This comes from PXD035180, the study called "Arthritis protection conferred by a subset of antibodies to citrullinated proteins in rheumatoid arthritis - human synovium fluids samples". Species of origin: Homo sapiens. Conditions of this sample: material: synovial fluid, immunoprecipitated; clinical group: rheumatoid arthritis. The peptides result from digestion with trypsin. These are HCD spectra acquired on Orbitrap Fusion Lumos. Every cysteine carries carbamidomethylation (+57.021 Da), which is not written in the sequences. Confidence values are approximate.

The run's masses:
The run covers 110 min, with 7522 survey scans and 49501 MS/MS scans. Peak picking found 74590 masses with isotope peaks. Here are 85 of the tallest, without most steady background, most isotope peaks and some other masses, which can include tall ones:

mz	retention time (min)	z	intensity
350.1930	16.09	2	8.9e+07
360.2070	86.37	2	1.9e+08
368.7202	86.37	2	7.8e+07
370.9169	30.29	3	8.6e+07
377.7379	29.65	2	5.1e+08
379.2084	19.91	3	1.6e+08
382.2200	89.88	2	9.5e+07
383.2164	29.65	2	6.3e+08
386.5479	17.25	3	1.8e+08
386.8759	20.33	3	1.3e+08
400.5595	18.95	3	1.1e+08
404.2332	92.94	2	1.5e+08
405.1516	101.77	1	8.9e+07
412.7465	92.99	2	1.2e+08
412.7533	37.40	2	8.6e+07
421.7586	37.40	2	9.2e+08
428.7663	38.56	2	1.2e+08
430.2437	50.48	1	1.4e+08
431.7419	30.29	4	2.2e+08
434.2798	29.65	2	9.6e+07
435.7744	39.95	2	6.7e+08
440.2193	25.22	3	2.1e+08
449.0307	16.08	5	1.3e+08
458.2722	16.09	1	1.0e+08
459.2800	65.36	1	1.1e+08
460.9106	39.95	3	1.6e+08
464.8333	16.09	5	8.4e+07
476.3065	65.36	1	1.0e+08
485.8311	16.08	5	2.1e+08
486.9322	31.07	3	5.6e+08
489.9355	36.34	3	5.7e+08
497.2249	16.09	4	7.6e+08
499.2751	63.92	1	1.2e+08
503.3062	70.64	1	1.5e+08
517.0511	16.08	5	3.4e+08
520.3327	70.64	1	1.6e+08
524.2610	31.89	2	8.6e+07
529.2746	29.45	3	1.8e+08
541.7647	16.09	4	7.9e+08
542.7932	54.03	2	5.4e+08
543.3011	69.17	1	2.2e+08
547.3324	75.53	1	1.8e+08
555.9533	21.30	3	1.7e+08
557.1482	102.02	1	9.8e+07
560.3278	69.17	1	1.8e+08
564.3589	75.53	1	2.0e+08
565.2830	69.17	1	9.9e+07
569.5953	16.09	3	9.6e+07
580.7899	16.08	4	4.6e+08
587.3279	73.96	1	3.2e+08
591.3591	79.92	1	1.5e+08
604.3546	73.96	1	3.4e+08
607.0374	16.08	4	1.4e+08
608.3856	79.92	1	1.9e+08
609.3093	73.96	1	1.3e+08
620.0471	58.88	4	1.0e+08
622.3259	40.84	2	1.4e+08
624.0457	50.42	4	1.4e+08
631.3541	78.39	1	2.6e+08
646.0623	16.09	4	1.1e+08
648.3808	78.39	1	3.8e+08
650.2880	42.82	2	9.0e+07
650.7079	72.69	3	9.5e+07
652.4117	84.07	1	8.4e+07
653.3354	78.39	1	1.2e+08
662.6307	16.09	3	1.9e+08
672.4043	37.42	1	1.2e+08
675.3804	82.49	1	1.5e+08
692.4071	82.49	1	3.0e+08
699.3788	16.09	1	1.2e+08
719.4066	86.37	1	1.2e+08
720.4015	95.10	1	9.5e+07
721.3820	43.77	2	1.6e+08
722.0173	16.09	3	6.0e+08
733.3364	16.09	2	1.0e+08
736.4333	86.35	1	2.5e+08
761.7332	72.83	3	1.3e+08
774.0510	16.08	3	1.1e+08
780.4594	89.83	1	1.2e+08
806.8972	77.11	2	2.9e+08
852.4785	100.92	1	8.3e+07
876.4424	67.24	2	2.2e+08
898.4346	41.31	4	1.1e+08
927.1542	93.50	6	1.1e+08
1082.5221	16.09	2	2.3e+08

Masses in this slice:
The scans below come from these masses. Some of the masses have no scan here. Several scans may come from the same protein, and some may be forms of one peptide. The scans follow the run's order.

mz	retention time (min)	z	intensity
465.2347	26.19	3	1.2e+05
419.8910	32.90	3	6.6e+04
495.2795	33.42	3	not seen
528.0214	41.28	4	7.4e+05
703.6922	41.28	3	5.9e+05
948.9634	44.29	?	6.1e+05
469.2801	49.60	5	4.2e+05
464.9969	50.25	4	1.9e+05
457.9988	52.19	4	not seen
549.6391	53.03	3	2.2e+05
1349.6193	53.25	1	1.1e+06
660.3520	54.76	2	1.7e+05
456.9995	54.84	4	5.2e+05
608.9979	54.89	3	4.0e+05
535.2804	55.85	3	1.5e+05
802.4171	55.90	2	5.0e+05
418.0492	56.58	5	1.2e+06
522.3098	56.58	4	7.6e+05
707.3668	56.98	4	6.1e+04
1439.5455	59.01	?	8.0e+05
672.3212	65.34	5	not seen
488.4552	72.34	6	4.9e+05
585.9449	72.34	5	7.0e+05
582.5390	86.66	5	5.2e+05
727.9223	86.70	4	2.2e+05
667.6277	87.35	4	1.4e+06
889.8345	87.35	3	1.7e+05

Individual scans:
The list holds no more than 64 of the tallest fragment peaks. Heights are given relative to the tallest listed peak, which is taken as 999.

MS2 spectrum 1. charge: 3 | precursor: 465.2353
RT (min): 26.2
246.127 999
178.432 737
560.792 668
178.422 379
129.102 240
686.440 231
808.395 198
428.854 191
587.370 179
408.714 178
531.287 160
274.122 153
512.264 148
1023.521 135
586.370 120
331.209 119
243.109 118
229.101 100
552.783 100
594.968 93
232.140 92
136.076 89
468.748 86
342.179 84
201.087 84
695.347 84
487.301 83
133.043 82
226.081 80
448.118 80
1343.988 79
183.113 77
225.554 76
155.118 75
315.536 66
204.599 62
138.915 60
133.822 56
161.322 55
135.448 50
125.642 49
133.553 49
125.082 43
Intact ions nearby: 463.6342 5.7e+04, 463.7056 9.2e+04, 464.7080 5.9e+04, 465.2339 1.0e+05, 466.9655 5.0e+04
Peak identities: a1 = 133.043; imm(Y) = 136.076; internal-AE = 201.087; y2 = 232.140; a2 = 246.127; b2 = 274.122; y3 = 331.209; y8++ = 468.748; y9++ = 512.264; y5 = 531.287; y10++ = 560.792; y7 = 808.395; y9 = 1023.521
Match: CLPSKNYAEVGR
ID confidence: 99%
Protein: Haptoglobin-related protein (HPR, P00739)

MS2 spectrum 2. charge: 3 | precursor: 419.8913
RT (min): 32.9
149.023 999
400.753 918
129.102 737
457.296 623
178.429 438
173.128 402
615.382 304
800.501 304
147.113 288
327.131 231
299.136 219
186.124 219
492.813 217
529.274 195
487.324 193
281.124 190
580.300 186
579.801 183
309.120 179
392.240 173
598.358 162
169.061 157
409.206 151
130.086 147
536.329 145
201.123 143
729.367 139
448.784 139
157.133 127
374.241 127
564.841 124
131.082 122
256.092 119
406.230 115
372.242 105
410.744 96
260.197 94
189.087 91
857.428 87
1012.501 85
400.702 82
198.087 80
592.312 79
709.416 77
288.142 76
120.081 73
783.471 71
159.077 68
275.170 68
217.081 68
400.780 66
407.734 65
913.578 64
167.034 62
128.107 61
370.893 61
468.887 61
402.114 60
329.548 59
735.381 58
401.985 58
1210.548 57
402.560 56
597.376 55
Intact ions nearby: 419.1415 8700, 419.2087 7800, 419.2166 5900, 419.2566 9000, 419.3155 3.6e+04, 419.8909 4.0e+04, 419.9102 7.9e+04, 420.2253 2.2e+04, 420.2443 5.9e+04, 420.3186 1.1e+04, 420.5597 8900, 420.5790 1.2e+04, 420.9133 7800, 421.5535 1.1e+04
Peak identities: y1-H2O = 129.102; y1-NH3 = 130.086; y1 = 147.113; a2 = 173.128; b2 = 201.123; y2 = 275.170; y4-NH3++ = 288.142; y3 = 374.241; y8++ = 529.274; y9++ = 579.801; y9++ isotope = 580.300; y4 = 592.312; y5 = 729.367; y6 = 857.428
Match: VTSIQHW[+31.9898]VQK
ID confidence: 85%
Could also be: other (prob. 15%)
Protein: Haptoglobin-related protein (HPR, P00739)

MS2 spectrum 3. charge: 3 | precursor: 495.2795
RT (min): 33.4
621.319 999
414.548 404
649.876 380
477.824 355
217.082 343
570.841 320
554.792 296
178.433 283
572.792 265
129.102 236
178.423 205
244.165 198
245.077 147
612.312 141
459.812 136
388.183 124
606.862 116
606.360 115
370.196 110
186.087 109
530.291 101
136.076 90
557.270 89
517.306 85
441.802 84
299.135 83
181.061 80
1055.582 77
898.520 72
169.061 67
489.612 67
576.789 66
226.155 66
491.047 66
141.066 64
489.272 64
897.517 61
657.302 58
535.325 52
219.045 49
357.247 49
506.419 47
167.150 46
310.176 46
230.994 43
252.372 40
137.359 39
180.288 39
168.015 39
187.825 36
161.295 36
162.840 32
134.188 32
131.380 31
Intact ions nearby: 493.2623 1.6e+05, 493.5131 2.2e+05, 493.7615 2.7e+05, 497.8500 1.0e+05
Peak identities: y1-H2O = 129.102; b2-NH3 = 169.061; b2 = 186.087; y2-H2O = 226.155; y2 = 244.165; y3 = 357.247; p-H2O+++ = 489.272; y11++ = 570.841; y12++ = 606.360; y12++ isotope = 606.862; y13++ = 649.876
Match: ANSAGATRAVEVLPK
ID confidence: 90%
Protein: Gelsolin (GSN, P06396)

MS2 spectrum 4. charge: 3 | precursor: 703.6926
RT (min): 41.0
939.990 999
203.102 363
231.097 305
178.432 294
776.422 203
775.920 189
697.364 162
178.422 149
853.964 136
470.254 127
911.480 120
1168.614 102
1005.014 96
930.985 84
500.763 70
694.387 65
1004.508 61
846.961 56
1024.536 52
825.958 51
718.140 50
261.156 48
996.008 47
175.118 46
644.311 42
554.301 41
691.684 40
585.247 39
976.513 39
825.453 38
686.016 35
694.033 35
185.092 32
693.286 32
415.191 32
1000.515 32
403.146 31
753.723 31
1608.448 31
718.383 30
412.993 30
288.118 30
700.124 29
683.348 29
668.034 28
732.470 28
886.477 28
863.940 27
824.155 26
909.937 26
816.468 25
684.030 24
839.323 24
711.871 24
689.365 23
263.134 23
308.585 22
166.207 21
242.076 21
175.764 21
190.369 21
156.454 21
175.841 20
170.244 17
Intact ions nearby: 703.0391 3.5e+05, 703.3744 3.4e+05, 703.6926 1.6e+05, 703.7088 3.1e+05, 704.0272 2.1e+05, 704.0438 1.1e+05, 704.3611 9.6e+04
Peak identities: a2 = 203.102; b2 = 231.097; y2 = 261.156; b3 = 288.118; b4 = 403.146; y11++ = 694.387; y12++ = 775.920; y12++ isotope = 776.422; y6 = 816.468; y13++ = 825.453; y13++ isotope = 825.958; y14++ = 853.964; y15++ = 911.480; y16-H2O++ = 930.985; y16++ = 939.990; y17++ = 1004.508; y17++ isotope = 1005.014
Match: TEGDGVYTLNDKKQWINK
ID confidence: 99%
Protein: Haptoglobin-related protein (HPR, P00739) (or a close relative)

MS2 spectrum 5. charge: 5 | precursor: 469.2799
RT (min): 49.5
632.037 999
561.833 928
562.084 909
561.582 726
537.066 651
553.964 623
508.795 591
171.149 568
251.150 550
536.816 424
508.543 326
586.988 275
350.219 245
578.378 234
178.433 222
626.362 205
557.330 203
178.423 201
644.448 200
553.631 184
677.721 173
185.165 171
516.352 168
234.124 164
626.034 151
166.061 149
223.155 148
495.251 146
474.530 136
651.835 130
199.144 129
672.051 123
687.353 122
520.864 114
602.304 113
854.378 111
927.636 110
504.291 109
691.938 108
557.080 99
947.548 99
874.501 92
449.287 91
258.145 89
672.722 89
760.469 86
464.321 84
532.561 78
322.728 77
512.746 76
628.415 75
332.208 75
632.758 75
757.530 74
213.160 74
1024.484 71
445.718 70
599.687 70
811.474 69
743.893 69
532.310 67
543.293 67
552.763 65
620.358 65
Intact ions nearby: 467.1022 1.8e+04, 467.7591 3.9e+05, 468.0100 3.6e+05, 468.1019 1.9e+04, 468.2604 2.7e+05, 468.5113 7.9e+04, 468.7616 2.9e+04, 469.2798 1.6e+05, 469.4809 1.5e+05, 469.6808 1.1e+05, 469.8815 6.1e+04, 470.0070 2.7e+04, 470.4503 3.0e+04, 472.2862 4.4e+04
Peak identities: a2 = 171.149; b2 = 199.144; y2-NH3 = 258.145; y5++ = 322.728; internal-VLH = 350.219; b4 = 449.287; y8++ = 464.321; y4 = 516.352; y9++ = 520.864; y10++ = 578.378; y15+++ = 599.687; y16+++ = 632.037; y5 = 644.448; b11++ = 651.835; y17+++ = 677.721; y12++ = 691.938; y6 = 757.530; y13++ = 760.469; y8 = 927.636; y16++ = 947.548
Match: VVLHPNYHQVDIGLIKLKQK
ID confidence: 99%
Protein: Haptoglobin-related protein (HPR, P00739)

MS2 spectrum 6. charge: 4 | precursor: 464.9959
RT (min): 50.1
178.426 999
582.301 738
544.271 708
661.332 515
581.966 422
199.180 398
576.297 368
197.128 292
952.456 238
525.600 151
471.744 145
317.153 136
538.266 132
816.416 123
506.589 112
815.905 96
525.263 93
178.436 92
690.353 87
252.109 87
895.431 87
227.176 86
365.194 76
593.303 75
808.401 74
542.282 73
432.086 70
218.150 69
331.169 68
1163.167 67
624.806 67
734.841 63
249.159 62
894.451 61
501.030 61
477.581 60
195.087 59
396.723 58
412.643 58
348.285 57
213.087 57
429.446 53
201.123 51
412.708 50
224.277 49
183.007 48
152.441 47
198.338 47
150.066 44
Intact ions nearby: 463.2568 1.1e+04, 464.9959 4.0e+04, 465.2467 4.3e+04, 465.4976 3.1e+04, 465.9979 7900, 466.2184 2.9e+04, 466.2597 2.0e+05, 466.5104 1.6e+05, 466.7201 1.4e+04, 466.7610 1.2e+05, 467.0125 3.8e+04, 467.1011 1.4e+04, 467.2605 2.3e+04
Peak identities: internal-GH = 195.087; a2 = 199.180; y2-NH3 = 201.123; y2 = 218.150; b2 = 227.176; internal-GGH = 252.109; y5++ = 331.169; internal-LGGH = 365.194; y14+++ = 525.263; y14+++ isotope = 525.600; y15+++ = 544.271; y10++ = 576.297; y16+++ = 581.966; y16+++ isotope = 582.301; y11-H2O++ = 624.806; y5 = 661.332; y12++ = 690.353; y6 = 808.401; y15++ = 815.905; y7 = 895.431; y8 = 952.456
Match: ILGGHLDAKGSFPW[+31.9898]QAK
ID confidence: 85%
Could also be: other (prob. 15%)
Protein: Haptoglobin-related protein (HPR, P00739) (or a close relative)

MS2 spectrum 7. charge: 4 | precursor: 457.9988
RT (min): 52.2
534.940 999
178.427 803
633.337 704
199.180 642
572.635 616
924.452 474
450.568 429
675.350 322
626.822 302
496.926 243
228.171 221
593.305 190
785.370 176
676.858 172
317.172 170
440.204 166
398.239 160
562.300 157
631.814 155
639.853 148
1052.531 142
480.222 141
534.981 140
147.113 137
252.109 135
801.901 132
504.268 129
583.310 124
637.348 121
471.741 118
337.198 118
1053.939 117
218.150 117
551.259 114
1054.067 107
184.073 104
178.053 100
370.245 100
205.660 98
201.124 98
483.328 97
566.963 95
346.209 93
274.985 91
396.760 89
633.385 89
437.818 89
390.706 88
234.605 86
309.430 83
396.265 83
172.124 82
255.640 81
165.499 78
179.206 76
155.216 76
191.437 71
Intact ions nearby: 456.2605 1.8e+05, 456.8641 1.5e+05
Relative to scan 6, this peptide measures about 27.99 Da lighter. Shared peaks include that scan's y2. Moved by the same mass, divided by the ion's charge: that scan's y5 to 633.337, y5++ to 317.172, y8 to 924.452, y10++ to 562.300, y15++ to 801.901.
Peak identities: y1 = 147.113; a2 = 199.180; y2-NH3 = 201.124; y2 = 218.150; internal-GGH = 252.109; y5++ = 317.172; y3 = 346.209; y6++ = 390.706; y13+++ = 496.926; y15+++ = 534.940; y10++ = 562.300; y16+++ = 572.635; y5 = 633.337; y15++ = 801.901; y8 = 924.452
Match: ILGGHLDAKGSFPW[+3.9949]QAK
ID confidence: 85%
Could also be: other (prob. 15%)
Protein: Haptoglobin-related protein (HPR, P00739) (or a close relative)

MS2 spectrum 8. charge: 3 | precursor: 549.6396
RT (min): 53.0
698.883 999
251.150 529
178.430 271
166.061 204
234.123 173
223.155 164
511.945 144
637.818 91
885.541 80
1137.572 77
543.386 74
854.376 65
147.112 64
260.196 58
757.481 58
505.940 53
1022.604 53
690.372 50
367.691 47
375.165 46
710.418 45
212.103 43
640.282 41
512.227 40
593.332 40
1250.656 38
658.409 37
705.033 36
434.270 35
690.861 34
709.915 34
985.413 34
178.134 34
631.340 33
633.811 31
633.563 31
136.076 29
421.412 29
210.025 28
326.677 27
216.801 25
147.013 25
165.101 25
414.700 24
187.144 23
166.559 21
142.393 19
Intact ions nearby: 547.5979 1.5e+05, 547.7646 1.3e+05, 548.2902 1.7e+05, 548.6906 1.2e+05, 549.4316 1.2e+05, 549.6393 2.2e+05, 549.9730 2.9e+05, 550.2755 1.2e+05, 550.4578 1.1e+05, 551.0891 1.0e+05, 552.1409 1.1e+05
Peak identities: imm(Y) = 136.076; y1 = 147.112; y3++ = 187.144; internal-PN = 212.103; a2 = 223.155; b2 = 251.150; y2 = 260.196; internal-PNY = 375.165; y8-H2O++ = 434.270; y13+++ = 511.945; internal-HPNY = 512.227; y5 = 543.386; y10++ = 593.332; b11++ = 637.818; internal-PNYHQ = 640.282; y6 = 658.409; y12-NH3++ = 690.372; y12++ = 698.883; y7 = 757.481; y8 = 885.541; y9 = 1022.604
Match: LHPNYHQVDIGLIK
ID confidence: 99%
Protein: Haptoglobin-related protein (HPR, P00739)

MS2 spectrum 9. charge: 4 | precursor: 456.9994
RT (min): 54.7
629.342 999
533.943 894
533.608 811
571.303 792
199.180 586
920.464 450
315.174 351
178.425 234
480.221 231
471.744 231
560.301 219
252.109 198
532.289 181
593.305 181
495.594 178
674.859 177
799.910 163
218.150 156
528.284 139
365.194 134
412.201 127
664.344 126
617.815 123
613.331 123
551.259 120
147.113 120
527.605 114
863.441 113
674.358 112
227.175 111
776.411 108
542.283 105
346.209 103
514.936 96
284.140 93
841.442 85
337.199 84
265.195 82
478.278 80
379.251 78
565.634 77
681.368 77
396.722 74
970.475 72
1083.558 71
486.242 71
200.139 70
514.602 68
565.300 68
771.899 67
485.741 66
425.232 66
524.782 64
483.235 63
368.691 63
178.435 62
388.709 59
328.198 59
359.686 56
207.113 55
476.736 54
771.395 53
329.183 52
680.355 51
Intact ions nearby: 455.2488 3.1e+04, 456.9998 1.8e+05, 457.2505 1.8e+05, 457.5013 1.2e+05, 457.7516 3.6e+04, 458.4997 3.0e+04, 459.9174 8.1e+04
Relative to scan 7, this peptide measures about 4.00 Da lighter. Recurring here: scan 7's y1, y2 and y3. Moved by the same mass, divided by the ion's charge: scan 7's y5 to 629.342, y5++ to 315.174, y6++ to 388.709, y8 to 920.464, y10++ to 560.301.
Peak identities: y1 = 147.113; a2 = 199.180; y2-H2O = 200.139; y2 = 218.150; b2 = 227.175; internal-GGH = 252.109; internal-PW = 284.140; y5++ = 315.174; y3-H2O = 328.198; y3-NH3 = 329.183; y3 = 346.209; internal-LGGH = 365.194; y6++ = 388.709; internal-PWQ = 412.201; b5 = 478.278; internal-PWQA = 483.235; y13+++ = 495.594; y14+++ = 514.602; y14+++ isotope = 514.936; y9++ = 524.782; y4 = 532.289; y15+++ = 533.608; y15+++ isotope = 533.943; y10++ = 560.301; y16+++ = 571.303; y11++ = 617.815; y5 = 629.342; y12++ = 674.358; y12++ isotope = 674.859; y14++ = 771.395; y14++ isotope = 771.899; y6 = 776.411; y15++ = 799.910; y7 = 863.441; y8 = 920.464
Match: ILGGHLDAKGSFPWQAK
ID confidence: 99%
Protein: Haptoglobin-related protein (HPR, P00739) (or a close relative)

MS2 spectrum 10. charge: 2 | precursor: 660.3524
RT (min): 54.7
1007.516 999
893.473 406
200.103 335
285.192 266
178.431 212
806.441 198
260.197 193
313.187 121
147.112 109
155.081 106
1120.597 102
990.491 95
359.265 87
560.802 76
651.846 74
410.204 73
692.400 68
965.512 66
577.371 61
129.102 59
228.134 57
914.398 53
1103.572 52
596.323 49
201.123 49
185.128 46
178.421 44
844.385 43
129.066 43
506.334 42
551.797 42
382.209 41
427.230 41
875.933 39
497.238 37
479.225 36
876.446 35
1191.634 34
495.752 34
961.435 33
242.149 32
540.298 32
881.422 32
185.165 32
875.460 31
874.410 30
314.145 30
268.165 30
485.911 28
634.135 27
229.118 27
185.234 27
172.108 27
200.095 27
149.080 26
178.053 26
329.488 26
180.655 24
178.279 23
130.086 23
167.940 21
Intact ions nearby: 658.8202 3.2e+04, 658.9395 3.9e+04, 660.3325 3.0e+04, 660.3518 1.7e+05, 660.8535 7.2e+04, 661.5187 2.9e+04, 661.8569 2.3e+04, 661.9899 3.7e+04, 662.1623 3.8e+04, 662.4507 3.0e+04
Peak identities: b2 = 129.066; y1-H2O = 129.102; y1-NH3 = 130.086; y1 = 147.112; a3 = 172.108; internal-AL = 185.128; b3 = 200.103; internal-LN = 228.134; internal-GAL = 242.149; y2 = 260.197; a4 = 285.192; b4 = 313.187; y3 = 359.265; b5-NH3 = 410.204; b5 = 427.230; y9-NH3++ = 495.752; b6-NH3 = 497.238; y4 = 506.334; y10-H2O++ = 551.797; y10++ = 560.802; y5 = 577.371; y11++ = 596.323; y6 = 692.400; y7 = 806.441; y8-H2O = 875.460; y8-NH3 = 876.446; y8 = 893.473; b10 = 961.435; y9-NH3 = 990.491; y9 = 1007.516; y10-NH3 = 1103.572; y10 = 1120.597; y11 = 1191.634
Match: AGALNSNDAFVLK
ID confidence: 99%
Protein: Gelsolin (GSN, P06396)

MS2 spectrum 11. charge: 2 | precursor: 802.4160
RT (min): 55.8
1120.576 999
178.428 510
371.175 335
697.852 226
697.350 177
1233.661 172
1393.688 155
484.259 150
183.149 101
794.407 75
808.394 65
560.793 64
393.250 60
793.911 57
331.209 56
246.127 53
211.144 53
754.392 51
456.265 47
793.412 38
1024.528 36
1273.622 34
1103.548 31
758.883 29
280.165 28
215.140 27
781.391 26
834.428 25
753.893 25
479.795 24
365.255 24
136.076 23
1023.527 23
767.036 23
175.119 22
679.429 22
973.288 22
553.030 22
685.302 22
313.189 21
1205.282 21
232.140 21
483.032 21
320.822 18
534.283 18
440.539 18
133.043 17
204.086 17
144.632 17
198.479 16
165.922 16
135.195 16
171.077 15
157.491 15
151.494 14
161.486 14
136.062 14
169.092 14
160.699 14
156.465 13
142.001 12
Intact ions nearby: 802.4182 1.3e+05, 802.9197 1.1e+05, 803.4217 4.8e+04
Relative to scan 1, the neutral mass is about 210.13 Da heavier. The peaks in common include scan 1's y2, y3, y7, y9 and y10++. Shifted by that mass: scan 1's b2 to 484.259 (b4 here).
Peak identities: imm(C(cam)) = 133.043; imm(Y) = 136.076; y1 = 175.119; a2 = 183.149; b2 = 211.144; y2 = 232.140; internal-PSK = 313.189; y3 = 331.209; b3 = 371.175; a4 = 456.265; b4 = 484.259; y10++ = 560.793; y12++ = 697.350; y12++ isotope = 697.852; y13++ = 753.893; p-H2O++ = 793.412; p-NH3++ = 793.911; p-NH3++ isotope = 794.407; y7 = 808.394; y9 = 1023.527; y10-NH3 = 1103.548; y10 = 1120.576; y11 = 1233.661; b11 = 1273.622; y12 = 1393.688
Match: PICLPSKNYAEVGR
ID confidence: 99%
Protein: Haptoglobin-related protein (HPR, P00739)

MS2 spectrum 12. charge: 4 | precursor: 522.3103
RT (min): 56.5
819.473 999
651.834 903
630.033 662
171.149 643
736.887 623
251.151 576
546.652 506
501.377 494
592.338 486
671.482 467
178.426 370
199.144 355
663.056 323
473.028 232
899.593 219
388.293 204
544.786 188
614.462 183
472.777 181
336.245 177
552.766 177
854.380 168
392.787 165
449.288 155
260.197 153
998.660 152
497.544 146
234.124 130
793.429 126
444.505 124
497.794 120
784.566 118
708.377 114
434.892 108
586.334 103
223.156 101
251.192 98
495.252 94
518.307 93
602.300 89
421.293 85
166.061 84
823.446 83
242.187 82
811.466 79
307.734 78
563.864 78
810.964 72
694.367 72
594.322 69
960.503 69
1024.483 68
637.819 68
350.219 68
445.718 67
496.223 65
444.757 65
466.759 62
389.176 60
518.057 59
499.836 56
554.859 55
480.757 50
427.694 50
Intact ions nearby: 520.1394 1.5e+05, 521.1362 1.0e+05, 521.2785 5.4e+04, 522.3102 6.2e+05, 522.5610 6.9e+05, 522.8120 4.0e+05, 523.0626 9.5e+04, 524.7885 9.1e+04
Against scan 5, the neutral mass is about 256.15 Da lighter. Shared peaks include scan 5's b2, b4 and b11++. Shifted by that mass, divided by the ion's charge: that scan's y4 to 260.197 (y2 here), y5 to 388.293 (y3 here), y6 to 501.377 (y4 here), y8 to 671.482 (y6 here), y8++ to 336.245 (y6++ here).
Peak identities: a2 = 171.149; b2 = 199.144; internal-LH-CO = 223.156; y2-H2O = 242.187; internal-LH = 251.151; y4++ = 251.192; y2 = 260.197; y5++ = 307.734; y6++ = 336.245; internal-VLH = 350.219; y3 = 388.293; y7++ = 392.787; a4 = 421.293; b11+++ = 434.892; y15++++ = 444.505; y15++++ isotope = 444.757; b4 = 449.288; y16++++ = 472.777; y16++++ isotope = 473.028; b8++ = 480.757; y17++++ = 497.544; y17++++ isotope = 497.794; y9++ = 499.836; y4 = 501.377; p-NH3++++ = 518.057; p-NH3++++ isotope = 518.307; b9++ = 544.786; y14+++ = 546.652; y10-H2O++ = 554.859; y10++ = 563.864; y15+++ = 592.338; b10++ = 594.322; y5 = 614.462; y16+++ = 630.033; b11++ = 651.834; y17+++ = 663.056; y6 = 671.482; b12++ = 708.377; b13++ = 736.887; y7 = 784.566; b14++ = 793.429; y14-NH3++ = 810.964; y14-NH3++ isotope = 811.466; y14++ = 819.473; b7 = 823.446; y8 = 899.593; b8 = 960.503; y9 = 998.660
Match: VVLHPNYHQVDIGLIKLK
ID confidence: 99%
Protein: Haptoglobin-related protein (HPR, P00739)

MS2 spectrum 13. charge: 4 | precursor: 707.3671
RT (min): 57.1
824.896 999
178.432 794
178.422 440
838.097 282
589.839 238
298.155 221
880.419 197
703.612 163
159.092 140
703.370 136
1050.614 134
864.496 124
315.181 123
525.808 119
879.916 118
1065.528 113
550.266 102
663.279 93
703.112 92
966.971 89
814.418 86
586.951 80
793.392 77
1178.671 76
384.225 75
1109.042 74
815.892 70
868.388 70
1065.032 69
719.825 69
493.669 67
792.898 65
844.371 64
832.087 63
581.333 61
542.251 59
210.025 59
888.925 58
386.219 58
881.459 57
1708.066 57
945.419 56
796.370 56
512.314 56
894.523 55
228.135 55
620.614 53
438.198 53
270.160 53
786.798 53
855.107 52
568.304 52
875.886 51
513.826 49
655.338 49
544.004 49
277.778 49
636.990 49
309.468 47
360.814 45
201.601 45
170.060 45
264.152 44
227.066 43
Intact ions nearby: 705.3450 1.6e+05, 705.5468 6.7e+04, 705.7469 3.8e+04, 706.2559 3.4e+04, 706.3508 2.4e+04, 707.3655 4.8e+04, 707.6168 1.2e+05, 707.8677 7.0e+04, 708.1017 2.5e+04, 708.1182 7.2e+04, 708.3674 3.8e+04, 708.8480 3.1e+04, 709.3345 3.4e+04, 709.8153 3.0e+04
Peak identities: imm(W) = 159.092; internal-VQ = 228.135; b2-NH3 = 298.155; b2 = 315.181; internal-APKS = 384.225; b3 = 386.219; y4 = 438.198; b10++ = 525.808; y14+++ = 550.266; b11++ = 589.839; p-NH3++++ = 703.112; y12++ = 719.825; y14-CH4SO++ = 792.898; y22+++ = 814.418; y14-H2O++ = 815.892; y14++ = 824.896; y23+++ = 838.097; y7 = 844.371; y15-H2O++ = 879.916; y15-NH3++ = 880.419; y15++ = 888.925; b8 = 894.523; y8 = 945.419; y17++ = 966.971; b10 = 1050.614; y19++ = 1065.032; y19++ isotope = 1065.528; b11 = 1178.671
Match: WKAPKSPVGVQPILNEHTFCVGM[+15.9949]SK
ID confidence: 90%
Protein: Haptoglobin-related protein (HPR, P00739)

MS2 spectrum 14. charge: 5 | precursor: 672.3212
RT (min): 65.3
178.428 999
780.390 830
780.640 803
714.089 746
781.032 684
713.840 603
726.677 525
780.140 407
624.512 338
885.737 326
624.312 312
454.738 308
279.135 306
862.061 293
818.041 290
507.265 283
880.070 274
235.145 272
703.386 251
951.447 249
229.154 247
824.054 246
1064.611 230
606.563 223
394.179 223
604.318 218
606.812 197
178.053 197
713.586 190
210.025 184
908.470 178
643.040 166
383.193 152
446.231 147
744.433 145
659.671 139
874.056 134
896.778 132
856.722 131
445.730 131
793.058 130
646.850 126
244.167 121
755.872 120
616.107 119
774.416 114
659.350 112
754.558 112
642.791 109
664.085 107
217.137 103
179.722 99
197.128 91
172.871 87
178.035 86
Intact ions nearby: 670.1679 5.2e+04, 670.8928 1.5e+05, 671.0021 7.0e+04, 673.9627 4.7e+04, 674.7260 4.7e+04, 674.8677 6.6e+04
Peak identities: a2 = 235.145; y2 = 244.167; internal-PVAD = 383.193; b3 = 394.179; b4 = 507.265; b5 = 604.318; b6 = 703.386; y18+++ = 726.677; b7 = 774.416; y19+++ = 781.032; y21+++ = 862.061; y22+++ = 885.737
Match: YVMLPVADQYDCITHYEGSTCPKWKAPK
ID confidence: 70%
Could also be: other (prob. 30%)
Protein: Haptoglobin-related protein (HPR, P00739), if the peptide is right

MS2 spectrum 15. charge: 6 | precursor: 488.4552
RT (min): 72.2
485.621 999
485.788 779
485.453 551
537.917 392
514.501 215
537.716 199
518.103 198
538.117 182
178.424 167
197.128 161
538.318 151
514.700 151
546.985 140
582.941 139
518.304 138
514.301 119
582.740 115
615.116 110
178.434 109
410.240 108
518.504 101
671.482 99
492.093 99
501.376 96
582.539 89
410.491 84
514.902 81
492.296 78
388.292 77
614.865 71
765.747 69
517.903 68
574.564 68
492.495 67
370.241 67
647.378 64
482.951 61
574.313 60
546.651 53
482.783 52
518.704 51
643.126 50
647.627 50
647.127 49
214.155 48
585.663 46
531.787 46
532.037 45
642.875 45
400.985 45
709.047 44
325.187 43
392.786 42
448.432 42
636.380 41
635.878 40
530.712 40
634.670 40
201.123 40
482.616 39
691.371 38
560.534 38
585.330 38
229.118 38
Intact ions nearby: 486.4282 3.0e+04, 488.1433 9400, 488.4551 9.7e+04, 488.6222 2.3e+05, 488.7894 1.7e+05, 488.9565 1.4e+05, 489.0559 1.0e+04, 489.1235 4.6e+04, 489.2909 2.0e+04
Against scan 12, the neutral mass is about 839.48 Da heavier. Recurring here: that scan's y3, y4, y6, y7++ and y14+++.
Peak identities: a2 = 214.155; y3 = 388.292; y7++ = 392.786; p-H2O^6 = 485.453; p-NH3^6 = 485.621; p-NH3^6 isotope = 485.788; y4 = 501.376; y13+++ = 514.301; y14+++ = 546.651; b11-H2O++ = 635.878; b11-H2O++ isotope = 636.380; y6 = 671.482
Match: QLVEIEKVVLHPNYHQVDIGLIKLK
ID confidence: 90%
Protein: Haptoglobin-related protein (HPR, P00739)

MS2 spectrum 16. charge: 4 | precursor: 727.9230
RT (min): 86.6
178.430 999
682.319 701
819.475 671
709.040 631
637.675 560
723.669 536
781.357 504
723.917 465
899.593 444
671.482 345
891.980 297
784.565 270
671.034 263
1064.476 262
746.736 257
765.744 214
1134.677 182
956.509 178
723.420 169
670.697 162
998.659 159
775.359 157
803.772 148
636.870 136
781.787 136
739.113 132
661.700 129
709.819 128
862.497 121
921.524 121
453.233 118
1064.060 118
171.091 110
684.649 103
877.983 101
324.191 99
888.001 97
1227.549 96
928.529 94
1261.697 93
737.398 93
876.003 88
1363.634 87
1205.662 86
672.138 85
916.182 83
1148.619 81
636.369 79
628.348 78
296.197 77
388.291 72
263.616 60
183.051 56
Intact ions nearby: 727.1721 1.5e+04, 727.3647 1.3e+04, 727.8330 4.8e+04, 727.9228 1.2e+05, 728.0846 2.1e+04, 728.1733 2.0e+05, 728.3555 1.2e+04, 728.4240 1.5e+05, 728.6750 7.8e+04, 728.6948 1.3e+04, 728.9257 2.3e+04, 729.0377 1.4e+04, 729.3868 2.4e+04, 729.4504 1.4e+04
Compared with scan 12, this peptide measures about 822.45 Da heavier. Recurring here: scan 12's y3, y6, y7, y8, y9 and y14++. Moved by the same mass, divided by the ion's charge: that scan's b8++ to 891.980 (b15++ here), b11+++ to 709.040 (b18+++ here).
Peak identities: a3 = 296.197; b3 = 324.191; y3 = 388.291; b4 = 453.233; b11++ = 636.369; b16+++ = 637.675; b17+++ = 670.697; b17+++ isotope = 671.034; y6 = 671.482; b18+++ = 709.040; p-H2O++++ = 723.420; p-NH3++++ = 723.669; p-NH3++++ isotope = 723.917; b19+++ = 746.736; b20+++ = 765.744; y20+++ = 781.787; y7 = 784.565; y14++ = 819.475; y22+++ = 862.497; y15++ = 888.001; b15++ = 891.980; y8 = 899.593; b24+++ = 921.524; y9 = 998.659; b10 = 1134.677
Match: [-17.0265]-QLVEIEKVVLHPNYHQVDIGLIKLK
ID confidence: 99%
Protein: Haptoglobin-related protein (HPR, P00739)

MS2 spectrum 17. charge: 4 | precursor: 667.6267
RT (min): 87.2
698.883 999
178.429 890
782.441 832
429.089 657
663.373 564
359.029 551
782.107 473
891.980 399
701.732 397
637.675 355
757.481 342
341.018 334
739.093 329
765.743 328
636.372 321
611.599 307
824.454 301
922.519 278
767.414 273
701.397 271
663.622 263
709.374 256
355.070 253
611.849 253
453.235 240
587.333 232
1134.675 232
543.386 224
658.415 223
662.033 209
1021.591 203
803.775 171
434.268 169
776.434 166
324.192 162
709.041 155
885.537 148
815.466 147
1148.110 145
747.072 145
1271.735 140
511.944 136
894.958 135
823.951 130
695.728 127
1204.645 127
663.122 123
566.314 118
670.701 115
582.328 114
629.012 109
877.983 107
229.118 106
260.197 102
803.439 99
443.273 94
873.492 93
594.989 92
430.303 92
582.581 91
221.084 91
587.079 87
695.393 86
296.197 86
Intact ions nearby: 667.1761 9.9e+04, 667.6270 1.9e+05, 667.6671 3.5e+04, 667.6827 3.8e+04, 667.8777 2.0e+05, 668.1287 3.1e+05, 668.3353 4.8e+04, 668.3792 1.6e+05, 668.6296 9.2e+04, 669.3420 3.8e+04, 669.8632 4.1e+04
Compared with scan 16, this peptide measures about 241.19 Da lighter. Shared peaks include that scan's b4, b10, b11++, b15++, b16+++, b17+++, b18+++ and b20+++. Shifted by that mass, divided by the ion's charge: scan 16's y6 to 430.303 (y4 here), y7 to 543.386 (y5 here), y8 to 658.415 (y6 here), y9 to 757.481 (y7 here), y14++ to 698.883 (y12++ here).
Peak identities: internal-VE = 229.118; y2 = 260.197; a3 = 296.197; b3 = 324.192; y4 = 430.303; y8-H2O++ = 434.268; y8++ = 443.273; b4 = 453.235; y13+++ = 511.944; y5 = 543.386; b5 = 566.314; b15+++ = 594.989; y21++++ = 611.599; y21++++ isotope = 611.849; b11++ = 636.372; b16+++ = 637.675; y6 = 658.415; p-H2O++++ = 663.122; p-NH3++++ = 663.373; p-NH3++++ isotope = 663.622; b17+++ = 670.701; y12++ = 698.883; y18+++ = 701.397; y18+++ isotope = 701.732; b18+++ = 709.041; b18+++ isotope = 709.374; y19+++ = 739.093; y7 = 757.481; b20+++ = 765.743; y13++ = 767.414; y20+++ = 782.107; y20+++ isotope = 782.441; b21+++ = 803.439; b21+++ isotope = 803.775; y14++ = 823.951; y15++ = 873.492; y8 = 885.537; b15++ = 891.980; b8 = 922.519; b9 = 1021.591; b10 = 1134.675; b20++ = 1148.110; b21++ = 1204.645; b11 = 1271.735
Match: [-17.0265]-QLVEIEKVVLHPNYHQVDIGLIK
ID confidence: 99%
Protein: Haptoglobin-related protein (HPR, P00739)

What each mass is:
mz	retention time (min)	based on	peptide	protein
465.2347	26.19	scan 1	CLPSKNYAEVGR	HPR
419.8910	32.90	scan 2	VTSIQHW[+31.9898]VQK	HPR
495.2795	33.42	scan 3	ANSAGATRAVEVLPK	GSN
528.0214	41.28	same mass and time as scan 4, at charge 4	TEGDGVYTLNDKKQWINK	HPR (or a close relative)
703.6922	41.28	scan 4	TEGDGVYTLNDKKQWINK	HPR (or a close relative)
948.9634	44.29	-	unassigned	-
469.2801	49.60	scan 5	VVLHPNYHQVDIGLIKLKQK	HPR
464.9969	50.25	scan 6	ILGGHLDAKGSFPW[+31.9898]QAK	HPR (or a close relative)
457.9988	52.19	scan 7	ILGGHLDAKGSFPW[+3.9949]QAK	HPR (or a close relative)
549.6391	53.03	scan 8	LHPNYHQVDIGLIK	HPR
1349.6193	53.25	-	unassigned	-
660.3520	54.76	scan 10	AGALNSNDAFVLK	GSN
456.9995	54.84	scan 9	ILGGHLDAKGSFPWQAK	HPR (or a close relative)
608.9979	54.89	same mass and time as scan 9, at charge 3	ILGGHLDAKGSFPWQAK	HPR (or a close relative)
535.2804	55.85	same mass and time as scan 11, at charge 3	PICLPSKNYAEVGR	HPR
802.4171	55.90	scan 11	PICLPSKNYAEVGR	HPR
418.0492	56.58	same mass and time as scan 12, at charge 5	VVLHPNYHQVDIGLIKLK	HPR
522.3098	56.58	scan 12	VVLHPNYHQVDIGLIKLK	HPR
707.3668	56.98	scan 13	WKAPKSPVGVQPILNEHTFCVGM[+15.9949]SK	HPR
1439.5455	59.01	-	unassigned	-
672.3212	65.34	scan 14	YVMLPVADQYDCITHYEGSTCPKWKAPK (uncertain)	HPR, if the peptide is right
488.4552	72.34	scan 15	QLVEIEKVVLHPNYHQVDIGLIKLK	HPR
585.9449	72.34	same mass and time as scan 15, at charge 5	QLVEIEKVVLHPNYHQVDIGLIKLK	HPR
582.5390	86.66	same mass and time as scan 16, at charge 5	[-17.0265]-QLVEIEKVVLHPNYHQVDIGLIKLK	HPR
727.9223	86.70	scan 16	[-17.0265]-QLVEIEKVVLHPNYHQVDIGLIKLK	HPR
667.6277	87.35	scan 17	[-17.0265]-QLVEIEKVVLHPNYHQVDIGLIK	HPR
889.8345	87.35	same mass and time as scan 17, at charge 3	[-17.0265]-QLVEIEKVVLHPNYHQVDIGLIK	HPR

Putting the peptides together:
- Scans 1, 2, 4, 5, 6, 7, 8, 9, 11, 12, 13, 15, 16 and 17: 11 peptides of Haptoglobin-related protein (HPR, P00739). These scans cover residues 61-78, 104-120, 171-197, 206-219, 263-287 and 334-343 of its 348 residues. 2 of the peptides could also come from a close relative. Scan 14 may belong here too.
- Scans 3 and 10: 2 peptides of Gelsolin (GSN, P06396). These scans cover residues 570-597 of its 782 residues.